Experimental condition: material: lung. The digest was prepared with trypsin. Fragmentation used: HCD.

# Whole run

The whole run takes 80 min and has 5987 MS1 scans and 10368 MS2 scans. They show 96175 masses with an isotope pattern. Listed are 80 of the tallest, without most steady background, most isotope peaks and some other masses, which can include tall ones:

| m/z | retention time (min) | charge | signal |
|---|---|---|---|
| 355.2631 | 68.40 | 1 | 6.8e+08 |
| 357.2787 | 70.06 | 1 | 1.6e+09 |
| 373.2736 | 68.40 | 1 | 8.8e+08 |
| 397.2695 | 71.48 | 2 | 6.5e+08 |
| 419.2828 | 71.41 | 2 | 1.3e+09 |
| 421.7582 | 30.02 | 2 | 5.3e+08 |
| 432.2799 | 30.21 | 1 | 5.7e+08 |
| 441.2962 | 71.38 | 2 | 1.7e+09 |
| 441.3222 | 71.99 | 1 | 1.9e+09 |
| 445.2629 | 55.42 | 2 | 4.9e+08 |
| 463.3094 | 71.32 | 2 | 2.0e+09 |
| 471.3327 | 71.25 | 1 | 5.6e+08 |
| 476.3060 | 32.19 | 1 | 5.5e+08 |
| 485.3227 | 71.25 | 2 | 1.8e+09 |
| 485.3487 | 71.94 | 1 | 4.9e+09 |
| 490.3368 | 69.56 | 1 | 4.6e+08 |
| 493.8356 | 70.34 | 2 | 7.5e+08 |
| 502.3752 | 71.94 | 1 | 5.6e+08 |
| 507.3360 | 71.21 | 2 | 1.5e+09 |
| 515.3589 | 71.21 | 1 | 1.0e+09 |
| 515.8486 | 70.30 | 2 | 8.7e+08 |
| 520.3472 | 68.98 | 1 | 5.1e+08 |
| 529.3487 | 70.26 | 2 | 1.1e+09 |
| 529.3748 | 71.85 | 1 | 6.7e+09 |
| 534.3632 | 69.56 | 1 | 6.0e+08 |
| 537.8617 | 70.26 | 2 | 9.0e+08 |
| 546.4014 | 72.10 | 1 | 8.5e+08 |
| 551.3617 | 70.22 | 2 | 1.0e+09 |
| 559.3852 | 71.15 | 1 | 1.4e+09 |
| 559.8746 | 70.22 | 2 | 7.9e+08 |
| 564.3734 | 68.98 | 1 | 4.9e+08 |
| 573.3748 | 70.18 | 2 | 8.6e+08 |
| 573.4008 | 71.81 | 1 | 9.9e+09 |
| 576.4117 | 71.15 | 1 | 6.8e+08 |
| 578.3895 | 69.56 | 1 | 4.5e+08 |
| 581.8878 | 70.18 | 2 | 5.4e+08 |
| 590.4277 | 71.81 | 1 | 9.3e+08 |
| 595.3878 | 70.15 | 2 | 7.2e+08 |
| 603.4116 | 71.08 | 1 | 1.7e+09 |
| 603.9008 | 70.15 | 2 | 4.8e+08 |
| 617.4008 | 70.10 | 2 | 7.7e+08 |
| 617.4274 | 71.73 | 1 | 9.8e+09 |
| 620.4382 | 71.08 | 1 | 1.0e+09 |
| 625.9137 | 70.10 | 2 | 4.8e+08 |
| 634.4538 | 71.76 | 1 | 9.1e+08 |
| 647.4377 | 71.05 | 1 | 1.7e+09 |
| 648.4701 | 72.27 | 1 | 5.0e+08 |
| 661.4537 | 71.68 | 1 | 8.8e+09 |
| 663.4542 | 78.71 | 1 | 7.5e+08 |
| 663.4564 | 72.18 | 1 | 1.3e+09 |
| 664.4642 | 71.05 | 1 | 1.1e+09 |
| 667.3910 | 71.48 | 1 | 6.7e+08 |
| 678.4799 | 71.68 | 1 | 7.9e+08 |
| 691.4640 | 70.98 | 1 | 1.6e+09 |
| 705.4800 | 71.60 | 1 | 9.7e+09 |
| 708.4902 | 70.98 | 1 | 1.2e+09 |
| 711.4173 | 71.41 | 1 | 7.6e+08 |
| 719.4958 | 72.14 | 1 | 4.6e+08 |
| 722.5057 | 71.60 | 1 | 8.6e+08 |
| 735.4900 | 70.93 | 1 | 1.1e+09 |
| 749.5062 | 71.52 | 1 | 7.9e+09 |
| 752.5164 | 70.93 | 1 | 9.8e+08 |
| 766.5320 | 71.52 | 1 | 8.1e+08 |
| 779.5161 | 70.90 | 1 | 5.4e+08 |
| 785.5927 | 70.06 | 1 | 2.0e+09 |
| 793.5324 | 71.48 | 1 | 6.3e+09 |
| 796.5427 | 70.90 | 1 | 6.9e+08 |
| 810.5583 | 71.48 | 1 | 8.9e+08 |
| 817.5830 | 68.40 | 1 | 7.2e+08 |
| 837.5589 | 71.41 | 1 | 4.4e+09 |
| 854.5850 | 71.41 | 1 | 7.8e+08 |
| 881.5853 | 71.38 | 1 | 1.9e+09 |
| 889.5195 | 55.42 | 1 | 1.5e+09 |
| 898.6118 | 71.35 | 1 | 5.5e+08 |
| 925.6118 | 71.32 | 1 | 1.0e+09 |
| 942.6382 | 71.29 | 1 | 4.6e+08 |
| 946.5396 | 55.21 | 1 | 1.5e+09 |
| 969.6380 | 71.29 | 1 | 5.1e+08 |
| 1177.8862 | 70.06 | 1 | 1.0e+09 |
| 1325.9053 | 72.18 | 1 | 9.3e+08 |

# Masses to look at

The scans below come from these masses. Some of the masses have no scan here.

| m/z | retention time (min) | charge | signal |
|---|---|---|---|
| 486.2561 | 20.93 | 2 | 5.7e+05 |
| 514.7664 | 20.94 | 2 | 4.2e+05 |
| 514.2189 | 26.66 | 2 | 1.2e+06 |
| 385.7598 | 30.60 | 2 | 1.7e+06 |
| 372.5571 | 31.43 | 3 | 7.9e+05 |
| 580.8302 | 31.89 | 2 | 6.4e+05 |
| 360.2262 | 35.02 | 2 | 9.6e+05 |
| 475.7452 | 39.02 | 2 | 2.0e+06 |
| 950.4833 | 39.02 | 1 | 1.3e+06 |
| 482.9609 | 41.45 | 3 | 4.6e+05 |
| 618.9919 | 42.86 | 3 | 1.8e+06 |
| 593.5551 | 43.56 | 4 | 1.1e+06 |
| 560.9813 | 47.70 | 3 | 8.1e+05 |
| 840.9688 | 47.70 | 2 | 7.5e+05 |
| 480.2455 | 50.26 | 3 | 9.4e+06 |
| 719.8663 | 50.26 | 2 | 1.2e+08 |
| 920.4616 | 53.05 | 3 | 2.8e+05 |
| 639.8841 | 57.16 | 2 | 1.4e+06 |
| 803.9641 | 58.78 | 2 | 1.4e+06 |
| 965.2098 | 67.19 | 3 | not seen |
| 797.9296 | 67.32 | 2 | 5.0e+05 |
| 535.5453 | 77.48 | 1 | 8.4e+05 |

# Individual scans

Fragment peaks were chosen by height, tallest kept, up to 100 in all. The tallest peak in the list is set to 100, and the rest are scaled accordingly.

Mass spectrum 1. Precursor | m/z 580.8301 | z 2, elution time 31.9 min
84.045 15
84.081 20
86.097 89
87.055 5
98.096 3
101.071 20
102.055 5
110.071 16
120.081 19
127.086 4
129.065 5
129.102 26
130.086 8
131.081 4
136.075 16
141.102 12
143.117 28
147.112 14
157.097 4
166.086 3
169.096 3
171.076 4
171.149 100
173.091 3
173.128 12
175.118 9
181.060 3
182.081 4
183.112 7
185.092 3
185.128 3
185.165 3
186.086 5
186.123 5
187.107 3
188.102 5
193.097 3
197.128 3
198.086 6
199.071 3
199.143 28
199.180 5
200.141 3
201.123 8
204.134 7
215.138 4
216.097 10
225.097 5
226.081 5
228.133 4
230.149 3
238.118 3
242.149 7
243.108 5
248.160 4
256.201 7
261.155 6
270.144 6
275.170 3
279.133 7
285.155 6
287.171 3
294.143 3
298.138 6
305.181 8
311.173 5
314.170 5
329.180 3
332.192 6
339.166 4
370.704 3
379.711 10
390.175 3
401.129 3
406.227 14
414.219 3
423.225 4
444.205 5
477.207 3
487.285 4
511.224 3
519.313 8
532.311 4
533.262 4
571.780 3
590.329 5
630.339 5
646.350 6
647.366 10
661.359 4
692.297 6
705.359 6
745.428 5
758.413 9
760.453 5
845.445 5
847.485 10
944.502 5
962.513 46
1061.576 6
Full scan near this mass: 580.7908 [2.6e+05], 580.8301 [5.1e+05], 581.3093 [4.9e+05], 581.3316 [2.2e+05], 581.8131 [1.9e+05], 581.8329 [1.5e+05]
Top candidate: VVDSLQLTGTK
Reliability: confident, 99%
Identified fragments: imm(Q-NH3) 84.045; imm(K-NH3) 84.081; imm(L/I) 86.097; imm(Q) 101.071; y1-H2O 129.102; y1-NH3 130.086; y1 147.112; a2 171.149; int(SL-CO) 173.128; int(SL-H2O) 183.112; int(LT-H2O) 197.128; b2 199.143; int(SL) 201.123; int(LT) 215.138; y2-H2O 230.149; int(LQ) 242.149; y2 248.160; y3-H2O 287.171; y3 305.181; b3 314.170; int(SLQ) 329.180; y4 406.227; int(DSLQ) 444.205; y5 519.313; y6-NH3 630.339; y6 647.366; y7 760.453; y8 847.485; y9-H2O 944.502; y9 962.513; y10 1061.576

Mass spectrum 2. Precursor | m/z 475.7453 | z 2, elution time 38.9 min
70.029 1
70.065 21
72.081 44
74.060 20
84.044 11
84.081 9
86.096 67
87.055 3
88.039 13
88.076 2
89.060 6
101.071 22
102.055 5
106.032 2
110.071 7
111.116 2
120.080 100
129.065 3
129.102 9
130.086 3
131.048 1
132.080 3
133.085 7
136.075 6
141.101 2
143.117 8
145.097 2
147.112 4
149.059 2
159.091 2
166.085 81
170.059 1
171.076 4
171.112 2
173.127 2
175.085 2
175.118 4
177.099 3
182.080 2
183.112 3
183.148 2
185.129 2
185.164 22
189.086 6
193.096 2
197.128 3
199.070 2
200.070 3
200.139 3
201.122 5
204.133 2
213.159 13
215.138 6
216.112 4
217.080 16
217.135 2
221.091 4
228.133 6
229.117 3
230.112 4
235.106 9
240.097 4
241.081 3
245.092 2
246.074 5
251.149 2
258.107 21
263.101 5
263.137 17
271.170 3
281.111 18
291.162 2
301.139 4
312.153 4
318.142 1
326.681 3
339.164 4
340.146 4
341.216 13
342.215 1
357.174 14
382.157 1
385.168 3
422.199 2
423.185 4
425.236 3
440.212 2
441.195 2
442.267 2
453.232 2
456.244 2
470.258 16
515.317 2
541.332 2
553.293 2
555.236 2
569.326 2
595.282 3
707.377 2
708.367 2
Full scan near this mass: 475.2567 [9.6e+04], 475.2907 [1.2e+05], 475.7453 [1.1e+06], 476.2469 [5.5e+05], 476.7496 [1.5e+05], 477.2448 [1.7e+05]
Top candidate: LVQEVTDF
Reliability: confident, 98%
Identified fragments: imm(V) 72.081; imm(T) 74.060; imm(E-H2O) 84.044; imm(L/I) 86.096; imm(D) 88.039; imm(Q) 101.071; imm(E) 102.055; imm(F) 120.080; y1 166.085; int(VT-CO) 173.127; int(VT-H2O) 183.112; a2 185.164; int(TD-CO) 189.086; int(TD-H2O) 199.070; int(VQ-CO) 200.139; int(VT) 201.122; b2 213.159; int(TD) 217.080; int(VQ) 228.133; int(EV) 229.117; int(QE-CO) 230.112; int(QE-H2O) 240.097; int(QE) 258.107; y2-H2O 263.101; y2 281.111; int(VQE-H2O) 339.164; b3 341.216; int(VQE) 357.174; y3 382.157; a4 442.267; b4-NH3 453.232; int(VQEV) 456.244; b4 470.258; a5 541.332; b5 569.326

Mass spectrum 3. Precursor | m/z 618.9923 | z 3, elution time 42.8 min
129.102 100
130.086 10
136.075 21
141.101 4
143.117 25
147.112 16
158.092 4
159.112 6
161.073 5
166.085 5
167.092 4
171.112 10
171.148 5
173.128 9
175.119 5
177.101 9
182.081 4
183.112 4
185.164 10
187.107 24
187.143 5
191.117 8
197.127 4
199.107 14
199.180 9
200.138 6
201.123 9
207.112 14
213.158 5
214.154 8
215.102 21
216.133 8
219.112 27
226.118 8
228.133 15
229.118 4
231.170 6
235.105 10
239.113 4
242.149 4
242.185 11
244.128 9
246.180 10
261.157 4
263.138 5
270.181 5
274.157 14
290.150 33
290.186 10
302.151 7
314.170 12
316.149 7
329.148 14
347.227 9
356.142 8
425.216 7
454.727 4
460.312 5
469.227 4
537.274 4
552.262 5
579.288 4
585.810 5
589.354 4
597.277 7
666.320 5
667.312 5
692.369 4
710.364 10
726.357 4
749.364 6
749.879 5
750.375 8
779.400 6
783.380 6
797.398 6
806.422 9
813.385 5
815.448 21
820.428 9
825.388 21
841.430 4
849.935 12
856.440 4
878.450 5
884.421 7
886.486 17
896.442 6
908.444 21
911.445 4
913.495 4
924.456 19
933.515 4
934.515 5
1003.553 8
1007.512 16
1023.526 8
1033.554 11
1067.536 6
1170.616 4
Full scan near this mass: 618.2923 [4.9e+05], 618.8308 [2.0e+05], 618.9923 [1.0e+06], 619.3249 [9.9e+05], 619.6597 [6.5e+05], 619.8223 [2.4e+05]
Top candidate: no confident match

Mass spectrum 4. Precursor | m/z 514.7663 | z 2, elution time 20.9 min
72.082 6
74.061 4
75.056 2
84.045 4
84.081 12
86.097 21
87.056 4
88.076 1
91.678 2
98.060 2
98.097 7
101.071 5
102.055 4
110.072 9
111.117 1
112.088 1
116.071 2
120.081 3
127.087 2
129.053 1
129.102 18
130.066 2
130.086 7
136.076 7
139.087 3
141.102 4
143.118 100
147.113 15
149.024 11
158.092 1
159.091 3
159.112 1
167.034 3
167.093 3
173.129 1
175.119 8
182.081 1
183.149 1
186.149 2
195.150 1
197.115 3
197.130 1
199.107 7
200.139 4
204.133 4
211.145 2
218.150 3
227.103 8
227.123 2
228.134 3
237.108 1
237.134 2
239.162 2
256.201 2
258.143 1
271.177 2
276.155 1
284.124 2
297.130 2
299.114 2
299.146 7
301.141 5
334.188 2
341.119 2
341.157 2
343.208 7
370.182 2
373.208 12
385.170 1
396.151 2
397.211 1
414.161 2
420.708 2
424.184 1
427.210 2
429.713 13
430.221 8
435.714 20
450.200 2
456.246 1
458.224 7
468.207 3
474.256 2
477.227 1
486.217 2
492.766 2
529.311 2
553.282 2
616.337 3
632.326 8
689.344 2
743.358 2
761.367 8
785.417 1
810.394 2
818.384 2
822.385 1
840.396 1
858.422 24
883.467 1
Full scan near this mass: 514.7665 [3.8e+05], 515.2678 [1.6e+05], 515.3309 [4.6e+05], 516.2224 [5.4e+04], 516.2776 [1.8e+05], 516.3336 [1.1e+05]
Top candidate: (cam)-LPEGTTPEK
Reliability: likely, 75%
Runners-up: other [unlikely, 25%]
Identified fragments: imm(T) 74.061; imm(E-H2O) 84.045; imm(K-NH3) 84.081; imm(L/I) 86.097; imm(E) 102.055; y1-H2O 129.102; y1-NH3 130.086; a1 143.118; y1 147.113; int(TP) 199.107; int(PE) 227.103; y2-H2O 258.143; y2 276.155; int(PEG) 284.124; y3 373.208; int(PEGT) 385.170; b3 397.211; y8-H2O(2+) 420.708; y8(2+) 429.713; y4-H2O 456.246; y4 474.256; int(PEGTT) 486.217; y6 632.326; y7-H2O 743.358; y7 761.367; y8 858.422

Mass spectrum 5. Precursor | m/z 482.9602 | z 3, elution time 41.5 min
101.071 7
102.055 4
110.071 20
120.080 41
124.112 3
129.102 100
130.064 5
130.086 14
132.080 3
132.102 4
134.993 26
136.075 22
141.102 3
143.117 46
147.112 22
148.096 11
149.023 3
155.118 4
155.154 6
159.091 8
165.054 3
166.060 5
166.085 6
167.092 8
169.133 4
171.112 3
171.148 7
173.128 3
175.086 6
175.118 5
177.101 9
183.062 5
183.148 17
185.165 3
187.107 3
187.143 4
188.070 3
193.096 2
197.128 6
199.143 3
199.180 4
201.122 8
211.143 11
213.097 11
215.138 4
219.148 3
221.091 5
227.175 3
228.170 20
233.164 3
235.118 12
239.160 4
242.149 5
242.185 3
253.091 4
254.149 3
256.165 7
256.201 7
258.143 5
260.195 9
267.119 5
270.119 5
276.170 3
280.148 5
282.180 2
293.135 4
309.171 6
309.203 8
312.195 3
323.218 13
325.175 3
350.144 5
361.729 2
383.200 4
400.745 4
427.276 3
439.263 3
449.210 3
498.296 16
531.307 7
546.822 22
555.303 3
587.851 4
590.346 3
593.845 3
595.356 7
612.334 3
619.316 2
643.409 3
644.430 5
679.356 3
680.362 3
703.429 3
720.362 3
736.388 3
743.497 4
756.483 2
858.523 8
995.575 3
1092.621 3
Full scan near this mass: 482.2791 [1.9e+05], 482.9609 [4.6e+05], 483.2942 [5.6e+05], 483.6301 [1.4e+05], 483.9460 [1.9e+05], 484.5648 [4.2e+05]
Top candidate: (cam)-VVVPHDVGLTILK
Reliability: likely, 70%
Runners-up: other [unlikely, 30%]
Identified fragments: imm(H) 110.071; a1 129.102; y1-NH3 130.086; y1 147.112; y3(2+) 187.143; a2 228.170; y2-H2O 242.185; b2 256.165; y2 260.195; int(PHD) 350.144; int(VPHD) 449.210; y9(2+) 498.296; y10(2+) 546.822; int(PHDVGL) 619.316; y6 644.430; y7 743.497; y8 858.523; y9 995.575

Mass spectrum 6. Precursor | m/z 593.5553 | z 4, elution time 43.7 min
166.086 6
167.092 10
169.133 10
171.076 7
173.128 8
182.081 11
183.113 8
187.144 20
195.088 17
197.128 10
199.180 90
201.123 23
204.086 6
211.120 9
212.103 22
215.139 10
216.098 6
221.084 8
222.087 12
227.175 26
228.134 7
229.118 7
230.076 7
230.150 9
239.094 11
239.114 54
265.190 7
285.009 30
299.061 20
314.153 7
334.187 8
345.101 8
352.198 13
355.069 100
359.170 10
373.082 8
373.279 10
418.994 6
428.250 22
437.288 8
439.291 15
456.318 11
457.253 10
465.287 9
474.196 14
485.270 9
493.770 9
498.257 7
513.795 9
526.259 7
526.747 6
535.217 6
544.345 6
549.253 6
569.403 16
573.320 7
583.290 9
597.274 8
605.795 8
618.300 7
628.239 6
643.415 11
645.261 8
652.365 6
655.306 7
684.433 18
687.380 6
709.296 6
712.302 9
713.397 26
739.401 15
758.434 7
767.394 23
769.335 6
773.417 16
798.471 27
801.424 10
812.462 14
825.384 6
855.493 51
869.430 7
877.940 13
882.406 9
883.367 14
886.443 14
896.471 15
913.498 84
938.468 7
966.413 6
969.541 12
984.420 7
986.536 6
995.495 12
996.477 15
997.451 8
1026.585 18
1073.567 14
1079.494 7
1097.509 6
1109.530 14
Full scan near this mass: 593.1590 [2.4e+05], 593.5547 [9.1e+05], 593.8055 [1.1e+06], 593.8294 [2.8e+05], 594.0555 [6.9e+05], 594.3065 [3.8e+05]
Top candidate: MPSM(ox)NIQTHKISMPDVGLNLK isolated at M+1
Reliability: possible, 50%
Runners-up: M(ox)PSMNIQTHKISMPDVGLNLK isolated at M+1 [unlikely, 30%]; MP(ox)SMNIQTHKISMPDVGLNLK isolated at M+1 [unlikely, 10%]
Identified fragments, assuming the first: y8(2+) 428.250; y9(2+) 493.770; y5 544.345; y6 643.415; y7 758.434; y8 855.493; y9 986.536; y10 1073.567

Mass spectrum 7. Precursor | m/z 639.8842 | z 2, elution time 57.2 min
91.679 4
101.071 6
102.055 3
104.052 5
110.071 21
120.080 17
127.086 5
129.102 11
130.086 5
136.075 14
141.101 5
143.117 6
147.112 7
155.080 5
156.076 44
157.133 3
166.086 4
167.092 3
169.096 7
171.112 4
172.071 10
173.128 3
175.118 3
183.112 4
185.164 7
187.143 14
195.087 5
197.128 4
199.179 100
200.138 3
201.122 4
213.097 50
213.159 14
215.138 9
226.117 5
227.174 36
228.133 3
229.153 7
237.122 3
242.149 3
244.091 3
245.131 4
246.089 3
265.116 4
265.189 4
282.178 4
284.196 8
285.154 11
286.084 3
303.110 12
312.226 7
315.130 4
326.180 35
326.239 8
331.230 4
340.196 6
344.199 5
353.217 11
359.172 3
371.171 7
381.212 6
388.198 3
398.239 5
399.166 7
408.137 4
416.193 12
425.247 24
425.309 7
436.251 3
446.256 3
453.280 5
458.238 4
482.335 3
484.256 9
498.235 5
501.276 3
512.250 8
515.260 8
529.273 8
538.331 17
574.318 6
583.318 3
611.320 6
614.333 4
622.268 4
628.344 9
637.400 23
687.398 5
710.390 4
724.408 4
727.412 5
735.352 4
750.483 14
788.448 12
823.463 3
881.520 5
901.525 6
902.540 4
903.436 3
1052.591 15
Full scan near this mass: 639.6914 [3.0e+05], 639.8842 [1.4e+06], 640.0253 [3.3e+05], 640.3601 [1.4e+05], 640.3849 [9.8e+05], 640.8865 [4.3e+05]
Top candidate: LLGNMIVIVLGH
Reliability: confident, 99%
Identified fragments: imm(M) 104.052; imm(H) 110.071; int(LG-CO) 143.117; y1 156.076; int(LG) 171.112; int(GN) 172.071; int(IV-CO) 185.164; y2-H2O 195.087; a2 199.179; y2 213.097; int(IV) 213.159; b2 227.174; int(MI) 245.131; int(NM) 246.089; b3 284.196; int(LGN) 285.154; int(GNM) 303.110; int(VIV) 312.226; y3 326.180; int(IVI) 326.239; int(MIV) 344.199; int(NMI) 359.172; b4-NH3 381.212; b4 398.239; int(LGNM) 416.193; y4 425.247; int(IVIV) 425.309; int(NMIV) 458.238; b5-NH3 512.250; b5 529.273; y5 538.331; y6 637.400; b7-NH3 724.408; y7 750.483; y8 881.520; y10 1052.591

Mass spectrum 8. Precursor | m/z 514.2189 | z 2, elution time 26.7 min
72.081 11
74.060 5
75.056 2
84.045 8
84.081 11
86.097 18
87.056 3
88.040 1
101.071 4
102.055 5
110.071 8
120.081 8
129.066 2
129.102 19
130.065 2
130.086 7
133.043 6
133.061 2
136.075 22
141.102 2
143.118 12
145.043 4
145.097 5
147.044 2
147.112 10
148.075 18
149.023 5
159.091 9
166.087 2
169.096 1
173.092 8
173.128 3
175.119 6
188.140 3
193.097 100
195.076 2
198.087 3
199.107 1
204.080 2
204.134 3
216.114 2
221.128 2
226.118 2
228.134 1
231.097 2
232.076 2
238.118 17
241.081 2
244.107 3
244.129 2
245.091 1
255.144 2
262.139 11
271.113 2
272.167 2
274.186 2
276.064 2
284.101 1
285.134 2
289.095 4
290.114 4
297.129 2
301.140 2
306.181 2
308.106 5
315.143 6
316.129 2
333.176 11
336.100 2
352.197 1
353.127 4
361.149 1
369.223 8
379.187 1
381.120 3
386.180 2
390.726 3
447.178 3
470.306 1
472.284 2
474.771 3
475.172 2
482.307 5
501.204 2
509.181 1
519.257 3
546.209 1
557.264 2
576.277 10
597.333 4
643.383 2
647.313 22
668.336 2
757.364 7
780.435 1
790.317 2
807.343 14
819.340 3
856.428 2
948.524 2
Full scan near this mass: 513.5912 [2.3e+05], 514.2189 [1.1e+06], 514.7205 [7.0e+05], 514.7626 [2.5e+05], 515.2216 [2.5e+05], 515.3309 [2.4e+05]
Top candidate: (cam)-YC(cam)AGWADK
Reliability: probable, 90%
Identified fragments: imm(K-NH3) 84.081; imm(D) 88.040; int(AG-CO) 101.071; int(AG) 129.066; y1-H2O 129.102; y1-NH3 130.086; imm(C(cam)) 133.043; imm(Y) 136.075; y1 147.112; imm(W) 159.091; a1 193.097; int(C(cam)A-CO) 204.080; int(GW-CO) 216.114; int(C(cam)A) 232.076; int(GW) 244.107; y2-H2O 244.129; y2 262.139; int(C(cam)AG) 289.095; int(AGW) 315.143; y3 333.176; a2 353.127; b2 381.120; int(AGWA) 386.180; int(C(cam)AGW) 475.172; b4 509.181; y4 519.257; y5 576.277; y6 647.313; y7-NH3 790.317; y7 807.343

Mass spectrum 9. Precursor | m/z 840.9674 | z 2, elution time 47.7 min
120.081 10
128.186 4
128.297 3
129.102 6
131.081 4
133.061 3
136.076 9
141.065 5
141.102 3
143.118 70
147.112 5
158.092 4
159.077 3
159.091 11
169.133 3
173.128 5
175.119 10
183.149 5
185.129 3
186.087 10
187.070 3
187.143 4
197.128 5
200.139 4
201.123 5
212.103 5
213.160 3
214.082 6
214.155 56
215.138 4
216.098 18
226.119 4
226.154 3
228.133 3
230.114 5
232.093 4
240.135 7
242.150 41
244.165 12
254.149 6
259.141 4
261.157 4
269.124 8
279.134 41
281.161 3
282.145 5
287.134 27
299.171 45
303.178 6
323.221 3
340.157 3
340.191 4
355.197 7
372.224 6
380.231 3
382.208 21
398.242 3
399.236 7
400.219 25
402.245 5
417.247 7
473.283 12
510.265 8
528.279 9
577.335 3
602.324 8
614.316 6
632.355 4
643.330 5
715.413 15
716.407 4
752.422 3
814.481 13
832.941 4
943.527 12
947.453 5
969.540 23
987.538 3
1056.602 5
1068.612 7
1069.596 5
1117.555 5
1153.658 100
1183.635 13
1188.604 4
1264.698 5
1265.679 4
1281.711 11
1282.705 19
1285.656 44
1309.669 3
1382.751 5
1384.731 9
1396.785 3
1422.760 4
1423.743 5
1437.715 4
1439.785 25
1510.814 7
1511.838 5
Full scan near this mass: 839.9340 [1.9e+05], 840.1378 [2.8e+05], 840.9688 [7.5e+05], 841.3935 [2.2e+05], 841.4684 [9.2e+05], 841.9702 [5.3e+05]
Top candidate: (cam)-LAGTQPLEVLEAVQR
Reliability: probable, 85%
Runners-up: other [unlikely, 15%]
Identified fragments: int(GT-CO) 131.081; int(GT-H2O) 141.065; a1 143.118; y1-NH3 158.092; int(GT) 159.077; y1 175.119; int(VQ-CO) 200.139; int(TQ-H2O) 212.103; int(VL) 213.160; a2 214.155; int(QP) 226.119; int(VQ) 228.133; int(TQ) 230.114; b2 242.150; int(GTQ-H2O) 269.124; b3-H2O 281.161; int(GTQ) 287.134; b3 299.171; y2 303.178; a4 372.224; b4-H2O 382.208; y7-NH3(2+) 399.236; b4 400.219; y3 402.245; y4 473.283; b5-H2O 510.265; b5 528.279; y10(2+) 577.335; y5 602.324; y11-H2O(2+) 632.355; y6 715.413; y7 814.481; y8 943.527; y9 1056.602; y10 1153.658; y11-NH3 1264.698; y11 1281.711; y12 1382.751; y13-NH3 1422.760; y13 1439.785; y14 1510.814

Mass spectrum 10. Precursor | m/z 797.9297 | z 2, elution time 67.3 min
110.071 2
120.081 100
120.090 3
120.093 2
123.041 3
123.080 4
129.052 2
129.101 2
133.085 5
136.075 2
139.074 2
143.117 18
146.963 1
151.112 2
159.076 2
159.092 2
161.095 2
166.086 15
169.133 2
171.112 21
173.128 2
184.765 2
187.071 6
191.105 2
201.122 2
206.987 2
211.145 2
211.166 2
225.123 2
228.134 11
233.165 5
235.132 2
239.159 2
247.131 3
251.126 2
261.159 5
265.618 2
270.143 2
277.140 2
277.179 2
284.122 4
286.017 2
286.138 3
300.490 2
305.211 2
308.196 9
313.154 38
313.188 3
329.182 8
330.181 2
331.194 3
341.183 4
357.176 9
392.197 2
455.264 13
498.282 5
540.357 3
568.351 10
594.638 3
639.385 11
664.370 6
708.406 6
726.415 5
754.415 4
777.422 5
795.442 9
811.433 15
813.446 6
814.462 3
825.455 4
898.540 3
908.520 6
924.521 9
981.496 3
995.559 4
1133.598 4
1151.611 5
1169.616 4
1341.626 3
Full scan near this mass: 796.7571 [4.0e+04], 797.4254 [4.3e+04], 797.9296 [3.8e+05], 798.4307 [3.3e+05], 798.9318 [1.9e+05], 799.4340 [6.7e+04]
Top candidate: AVGEPPLFLASSIFF
Reliability: confident, 99%
Identified fragments: imm(F) 120.081; a2 143.117; int(AS) 159.076; y1 166.086; b2 171.112; int(SI-CO) 173.128; int(GE) 187.071; int(SI) 201.122; int(PL) 211.145; b3 228.134; int(LF-CO) 233.165; int(LF) 261.159; int(GEP) 284.122; int(VGE) 286.138; int(PPL) 308.196; y2 313.154; a4 329.182; b4 357.176; int(PPLF) 455.264; int(PPLFL) 568.351; int(PPLFLA) 639.385; b7 664.370; b8 811.433; b9 924.521; b10 995.559; b12-H2O 1151.611; b12 1169.616

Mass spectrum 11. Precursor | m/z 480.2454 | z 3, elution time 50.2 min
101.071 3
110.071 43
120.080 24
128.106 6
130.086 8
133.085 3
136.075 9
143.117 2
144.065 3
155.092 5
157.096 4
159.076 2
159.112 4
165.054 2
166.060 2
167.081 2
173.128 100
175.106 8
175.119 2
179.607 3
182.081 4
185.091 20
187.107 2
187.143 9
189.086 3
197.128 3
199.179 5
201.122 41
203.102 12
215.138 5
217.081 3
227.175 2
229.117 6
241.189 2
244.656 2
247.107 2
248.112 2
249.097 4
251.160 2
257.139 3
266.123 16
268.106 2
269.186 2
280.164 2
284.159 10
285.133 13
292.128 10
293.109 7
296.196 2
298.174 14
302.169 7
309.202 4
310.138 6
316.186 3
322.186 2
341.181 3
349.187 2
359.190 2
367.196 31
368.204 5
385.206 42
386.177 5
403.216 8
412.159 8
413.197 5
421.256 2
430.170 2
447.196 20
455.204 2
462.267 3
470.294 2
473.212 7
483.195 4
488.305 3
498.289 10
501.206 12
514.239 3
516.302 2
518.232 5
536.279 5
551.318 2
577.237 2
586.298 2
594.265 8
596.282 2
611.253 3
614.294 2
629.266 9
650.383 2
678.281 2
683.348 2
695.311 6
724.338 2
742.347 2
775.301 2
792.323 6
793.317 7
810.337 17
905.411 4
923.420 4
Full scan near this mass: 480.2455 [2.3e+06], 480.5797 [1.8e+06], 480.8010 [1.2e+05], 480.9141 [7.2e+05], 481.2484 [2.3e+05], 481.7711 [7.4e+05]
Top candidate: SITTIIDTFHQY
Reliability: confident, 99%
Identified fragments: imm(Q) 101.071; imm(H) 110.071; imm(F) 120.080; imm(Y) 136.075; a2 173.128; int(TT-CO) 175.106; y1 182.081; int(TT-H2O) 185.091; int(IT-CO) 187.143; int(DT-CO) 189.086; int(IT-H2O) 197.128; int(II-CO) 199.179; b2 201.122; int(TT) 203.102; int(IT) 215.138; int(DT) 217.081; int(II) 227.175; int(ID) 229.117; int(FH-CO) 257.139; int(HQ) 266.123; b3-H2O 284.159; int(FH) 285.133; y2-H2O 292.128; y2-NH3 293.109; int(ITT-H2O) 298.174; b3 302.169; y2 310.138; int(ITT) 316.186; b4-H2O 385.206; int(TFH) 386.177; b4 403.216; y3-NH3 430.170; y3 447.196; a5 488.305; b5-H2O 498.289; int(DTFH) 501.206; int(TFHQ) 514.239; b5 516.302; y4-NH3 577.237; y4 594.265; y5-NH3 678.281; y5 695.311; y6-H2O 792.323; y6-NH3 793.317; y6 810.337; y7-H2O 905.411; y7 923.420

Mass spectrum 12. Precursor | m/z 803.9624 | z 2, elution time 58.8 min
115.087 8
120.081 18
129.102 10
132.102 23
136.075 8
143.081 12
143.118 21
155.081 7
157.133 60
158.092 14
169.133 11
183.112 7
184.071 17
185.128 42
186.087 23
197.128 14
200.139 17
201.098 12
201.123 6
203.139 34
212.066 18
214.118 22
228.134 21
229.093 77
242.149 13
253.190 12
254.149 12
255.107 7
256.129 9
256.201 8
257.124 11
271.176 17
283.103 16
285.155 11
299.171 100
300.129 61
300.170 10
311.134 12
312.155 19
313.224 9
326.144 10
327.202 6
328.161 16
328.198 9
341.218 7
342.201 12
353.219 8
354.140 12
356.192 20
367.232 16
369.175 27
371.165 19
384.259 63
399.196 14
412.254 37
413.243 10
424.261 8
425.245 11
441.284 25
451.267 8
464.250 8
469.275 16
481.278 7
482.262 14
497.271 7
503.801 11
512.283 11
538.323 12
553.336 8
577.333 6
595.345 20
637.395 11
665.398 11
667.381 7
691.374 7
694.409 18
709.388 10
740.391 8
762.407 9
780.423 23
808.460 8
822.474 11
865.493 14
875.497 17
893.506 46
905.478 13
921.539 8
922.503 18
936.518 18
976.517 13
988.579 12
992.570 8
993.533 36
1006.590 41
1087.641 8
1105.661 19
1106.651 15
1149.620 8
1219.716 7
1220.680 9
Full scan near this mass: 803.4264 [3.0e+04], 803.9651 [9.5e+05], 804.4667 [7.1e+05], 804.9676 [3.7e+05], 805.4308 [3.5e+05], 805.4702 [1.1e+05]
Top candidate: ALGGIGPVDLLVNNAAL
Reliability: confident, 99%
Identified fragments: y1 132.102; a2 157.133; b2 185.128; y2 203.139; int(LGG) 228.134; b3 242.149; int(GPV) 254.149; int(NAA) 257.124; a4 271.176; int(GGIG) 285.155; b4 299.171; int(NNA) 300.129; int(PVD) 312.155; int(LVN) 327.202; int(VNN) 328.161; int(LGGI) 341.218; int(DLL) 342.201; int(IGPV) 367.232; int(GPVD) 369.175; int(NNAA) 371.165; a5 384.259; int(VNNA) 399.196; b5 412.254; a6 441.284; b6-H2O 451.267; b6 469.275; int(PVDLL) 538.323; b8 665.398; b9-H2O 762.407; b9 780.423; b10-H2O 875.497; b10 893.506; b11-H2O 988.579; b11 1006.590; b12-H2O 1087.641; b12 1105.661

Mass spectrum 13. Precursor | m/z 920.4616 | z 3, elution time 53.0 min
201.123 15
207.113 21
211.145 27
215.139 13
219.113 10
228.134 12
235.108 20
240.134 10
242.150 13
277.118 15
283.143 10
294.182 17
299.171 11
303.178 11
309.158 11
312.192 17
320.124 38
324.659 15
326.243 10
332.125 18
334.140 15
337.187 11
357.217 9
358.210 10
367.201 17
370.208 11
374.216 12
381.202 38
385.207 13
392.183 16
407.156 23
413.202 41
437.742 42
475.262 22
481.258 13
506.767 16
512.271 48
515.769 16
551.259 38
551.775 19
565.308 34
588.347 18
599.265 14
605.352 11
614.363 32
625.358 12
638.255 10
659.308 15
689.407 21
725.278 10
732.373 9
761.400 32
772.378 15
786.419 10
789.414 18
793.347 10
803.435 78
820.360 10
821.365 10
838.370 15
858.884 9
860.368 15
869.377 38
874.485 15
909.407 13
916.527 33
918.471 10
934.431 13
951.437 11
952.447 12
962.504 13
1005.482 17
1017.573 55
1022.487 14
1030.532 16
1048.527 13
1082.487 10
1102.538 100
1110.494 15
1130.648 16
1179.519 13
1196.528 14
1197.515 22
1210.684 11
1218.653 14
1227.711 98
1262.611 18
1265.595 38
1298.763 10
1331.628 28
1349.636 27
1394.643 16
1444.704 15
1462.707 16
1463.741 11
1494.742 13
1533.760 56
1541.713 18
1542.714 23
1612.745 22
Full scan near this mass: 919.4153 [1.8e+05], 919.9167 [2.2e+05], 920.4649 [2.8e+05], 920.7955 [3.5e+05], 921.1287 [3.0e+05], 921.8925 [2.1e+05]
Top candidate: HEVANPLLSSVAFEYPSDAVEEVTR
Reliability: probable, 90%
Identified fragments: b4(2+) 219.113; b6(2+) 324.659; y3-NH3 358.210; b7(2+) 381.202; b8(2+) 437.742; b9(2+) 481.258; b10-H2O(2+) 515.769; b5 551.259; y10(2+) 551.775; b11-H2O(2+) 565.308; int(PSDAVE) 599.265; b7 761.400; y7 803.435; b8 874.485; y8 918.471; y17-H2O(2+) 934.431; y9 1005.482; b10-H2O 1030.532; b10 1048.527; y10 1102.538; b12 1218.653; y11 1265.595; y12 1394.643; b14 1494.742; y13 1541.713; y13 iso1 1542.714; y14 1612.745

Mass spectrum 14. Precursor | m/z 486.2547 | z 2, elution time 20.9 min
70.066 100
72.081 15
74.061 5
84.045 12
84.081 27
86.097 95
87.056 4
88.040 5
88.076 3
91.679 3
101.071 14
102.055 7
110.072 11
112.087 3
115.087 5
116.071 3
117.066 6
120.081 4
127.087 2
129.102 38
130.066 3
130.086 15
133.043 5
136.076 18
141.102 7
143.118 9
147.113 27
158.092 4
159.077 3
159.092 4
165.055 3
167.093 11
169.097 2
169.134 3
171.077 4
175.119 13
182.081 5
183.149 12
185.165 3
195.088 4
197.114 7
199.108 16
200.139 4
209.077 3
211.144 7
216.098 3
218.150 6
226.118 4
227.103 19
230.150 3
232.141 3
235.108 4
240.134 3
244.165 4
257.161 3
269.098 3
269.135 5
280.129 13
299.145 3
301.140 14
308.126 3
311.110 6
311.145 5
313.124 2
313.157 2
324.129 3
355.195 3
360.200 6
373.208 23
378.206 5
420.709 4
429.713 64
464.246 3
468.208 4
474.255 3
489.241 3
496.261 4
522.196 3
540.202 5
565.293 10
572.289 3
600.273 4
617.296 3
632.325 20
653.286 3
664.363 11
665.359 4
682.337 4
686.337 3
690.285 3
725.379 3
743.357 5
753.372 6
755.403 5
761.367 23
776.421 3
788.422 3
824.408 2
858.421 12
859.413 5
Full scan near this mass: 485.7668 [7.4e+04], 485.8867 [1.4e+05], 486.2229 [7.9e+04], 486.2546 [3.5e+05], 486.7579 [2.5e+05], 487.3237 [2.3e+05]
Top candidate: LPEGTTPEK
Reliability: confident, 98%
Identified fragments: imm(P) 70.066; imm(T) 74.061; imm(E-H2O) 84.045; imm(K-NH3) 84.081; imm(L/I) 86.097; imm(E) 102.055; y1-H2O 129.102; y1-NH3 130.086; y1 147.113; int(GT) 159.077; a2 183.149; int(TP) 199.108; b2 211.144; int(PE) 227.103; y3-H2O 355.195; y3 373.208; y8-H2O(2+) 420.709; y8(2+) 429.713; y4 474.255; y6 632.325; y7-H2O 743.357; y7 761.367; y8 858.421

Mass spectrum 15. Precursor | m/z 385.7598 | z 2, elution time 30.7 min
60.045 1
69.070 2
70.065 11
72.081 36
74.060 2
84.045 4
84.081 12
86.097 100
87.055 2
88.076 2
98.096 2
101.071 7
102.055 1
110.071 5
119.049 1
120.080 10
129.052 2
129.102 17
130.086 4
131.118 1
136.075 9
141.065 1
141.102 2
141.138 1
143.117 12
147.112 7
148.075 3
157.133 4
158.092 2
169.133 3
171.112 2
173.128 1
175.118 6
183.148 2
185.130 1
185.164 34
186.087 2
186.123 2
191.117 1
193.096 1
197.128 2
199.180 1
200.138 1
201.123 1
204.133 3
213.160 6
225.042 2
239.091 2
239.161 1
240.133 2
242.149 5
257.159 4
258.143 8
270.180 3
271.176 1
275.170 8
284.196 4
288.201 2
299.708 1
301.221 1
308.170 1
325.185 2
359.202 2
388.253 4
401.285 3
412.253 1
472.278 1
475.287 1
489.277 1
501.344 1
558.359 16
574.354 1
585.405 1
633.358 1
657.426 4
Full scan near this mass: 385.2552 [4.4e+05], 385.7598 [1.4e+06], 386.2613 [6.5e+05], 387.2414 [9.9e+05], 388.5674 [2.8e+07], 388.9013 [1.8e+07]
Top candidate: LVGLIQK
Reliability: confident, 99%
Identified fragments: imm(V) 72.081; imm(Q-NH3) 84.045; imm(K-NH3) 84.081; imm(L/I) 86.097; imm(Q) 101.071; y1-H2O 129.102; y1-NH3 130.086; int(GL-CO) 143.117; y1 147.112; int(GL) 171.112; a2 185.164; b2 213.160; int(IQ) 242.149; y2-H2O 257.159; y2-NH3 258.143; b3 270.180; y2 275.170; int(GLI) 284.196; y3 388.253; int(GLIQ) 412.253; y5 558.359; y6 657.426

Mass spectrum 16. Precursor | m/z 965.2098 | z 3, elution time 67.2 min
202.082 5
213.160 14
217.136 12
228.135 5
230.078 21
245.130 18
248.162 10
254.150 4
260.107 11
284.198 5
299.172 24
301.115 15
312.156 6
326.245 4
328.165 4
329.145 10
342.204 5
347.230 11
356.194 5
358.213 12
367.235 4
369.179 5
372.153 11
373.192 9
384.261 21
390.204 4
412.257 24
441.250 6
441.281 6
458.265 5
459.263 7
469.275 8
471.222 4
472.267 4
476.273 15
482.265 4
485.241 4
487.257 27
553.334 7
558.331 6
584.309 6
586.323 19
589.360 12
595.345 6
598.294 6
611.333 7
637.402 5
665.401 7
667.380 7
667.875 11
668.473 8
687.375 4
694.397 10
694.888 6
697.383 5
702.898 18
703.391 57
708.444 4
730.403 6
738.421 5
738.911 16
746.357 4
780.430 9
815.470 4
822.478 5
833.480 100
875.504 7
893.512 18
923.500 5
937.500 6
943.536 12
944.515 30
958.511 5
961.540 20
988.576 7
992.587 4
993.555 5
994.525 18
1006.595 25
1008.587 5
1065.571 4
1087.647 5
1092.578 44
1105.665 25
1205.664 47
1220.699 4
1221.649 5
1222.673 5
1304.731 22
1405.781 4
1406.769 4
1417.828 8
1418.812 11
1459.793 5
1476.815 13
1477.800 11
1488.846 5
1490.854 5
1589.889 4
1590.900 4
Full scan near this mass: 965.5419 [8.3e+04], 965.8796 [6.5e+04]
Relative to scan 12, this peptide measures about 1286.70 Da heavier. Recurring here: scan 12's b4, b5, b6, b8, b9, b10, b11 and b12.
Top candidate: ALGGIGPVDLLVN(deam)NAALVIMQPFLEVTK
Reliability: likely, 80%
Runners-up: ALGGIGPVDLLVNN(deam)AALVIMQPFLEVTK [unlikely, 15%]
Identified fragments, assuming the first: int(N(deam)N-CO) 202.082; int(LV) 213.160; int(PF-CO) 217.136; int(LGG) 228.135; int(N(deam)N) 230.078; int(PF) 245.130; y2 248.162; int(GPV) 254.150; int(MQ) 260.107; int(ALV) 284.198; b4 299.172; int(N(deam)NA) 301.115; int(PVD) 312.156; int(LLV) 326.245; int(VN(deam)N) 329.145; int(DLL) 342.204; y3 347.230; int(PFL) 358.213; int(IGPV) 367.235; int(GPVD) 369.179; int(N(deam)NAA) 372.153; int(IMQ) 373.192; a5 384.261; int(FLE) 390.204; b5 412.257; a6 441.281; y4-H2O 458.265; b6 469.275; y8-H2O(2+) 472.267; y4 476.273; int(PFLE) 487.257; int(PFLEV) 586.323; y5 589.360; a8 637.402; b8 665.401; int(PFLEVT) 687.375; b9 780.430; y7-H2O 815.470; y7 833.480; b10-H2O 875.504; b10 893.512; y8-H2O 943.536; y17(2+) 944.515; y8 961.540; b11-H2O 988.576; b11 1006.595; b12-H2O 1087.647; y9 1092.578; b12 1105.665; y10 1205.664; b13 1220.699; y11 1304.731; b15 1405.781; y12 1417.828; b16-NH3 1459.793; b16 1476.815; y13 1488.846; b17 1589.889; b17 iso1 1590.900

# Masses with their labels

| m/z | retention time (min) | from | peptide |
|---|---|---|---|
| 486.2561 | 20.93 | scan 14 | LPEGTTPEK |
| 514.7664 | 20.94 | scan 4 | (cam)-LPEGTTPEK (uncertain) |
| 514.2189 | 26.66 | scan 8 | (cam)-YC(cam)AGWADK |
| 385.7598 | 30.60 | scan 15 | LVGLIQK |
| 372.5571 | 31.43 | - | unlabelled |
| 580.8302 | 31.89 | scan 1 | VVDSLQLTGTK |
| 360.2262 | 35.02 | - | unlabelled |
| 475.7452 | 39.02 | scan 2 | LVQEVTDF |
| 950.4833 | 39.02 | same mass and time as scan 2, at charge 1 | LVQEVTDF |
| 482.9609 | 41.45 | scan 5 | (cam)-VVVPHDVGLTILK (uncertain) |
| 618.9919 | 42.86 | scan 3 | unlabelled |
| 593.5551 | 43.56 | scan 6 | MPSM(ox)NIQTHKISMPDVGLNLK isolated at M+1 (site uncertain) |
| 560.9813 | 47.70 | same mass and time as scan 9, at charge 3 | (cam)-LAGTQPLEVLEAVQR |
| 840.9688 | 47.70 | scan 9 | (cam)-LAGTQPLEVLEAVQR |
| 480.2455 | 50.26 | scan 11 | SITTIIDTFHQY |
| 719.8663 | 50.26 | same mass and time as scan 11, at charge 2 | SITTIIDTFHQY |
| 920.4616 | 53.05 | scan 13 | HEVANPLLSSVAFEYPSDAVEEVTR |
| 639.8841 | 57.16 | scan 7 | LLGNMIVIVLGH |
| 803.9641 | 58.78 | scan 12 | ALGGIGPVDLLVNNAAL |
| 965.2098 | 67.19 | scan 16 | ALGGIGPVDLLVN(deam)NAALVIMQPFLEVTK (site uncertain) |
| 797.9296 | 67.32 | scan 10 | AVGEPPLFLASSIFF |
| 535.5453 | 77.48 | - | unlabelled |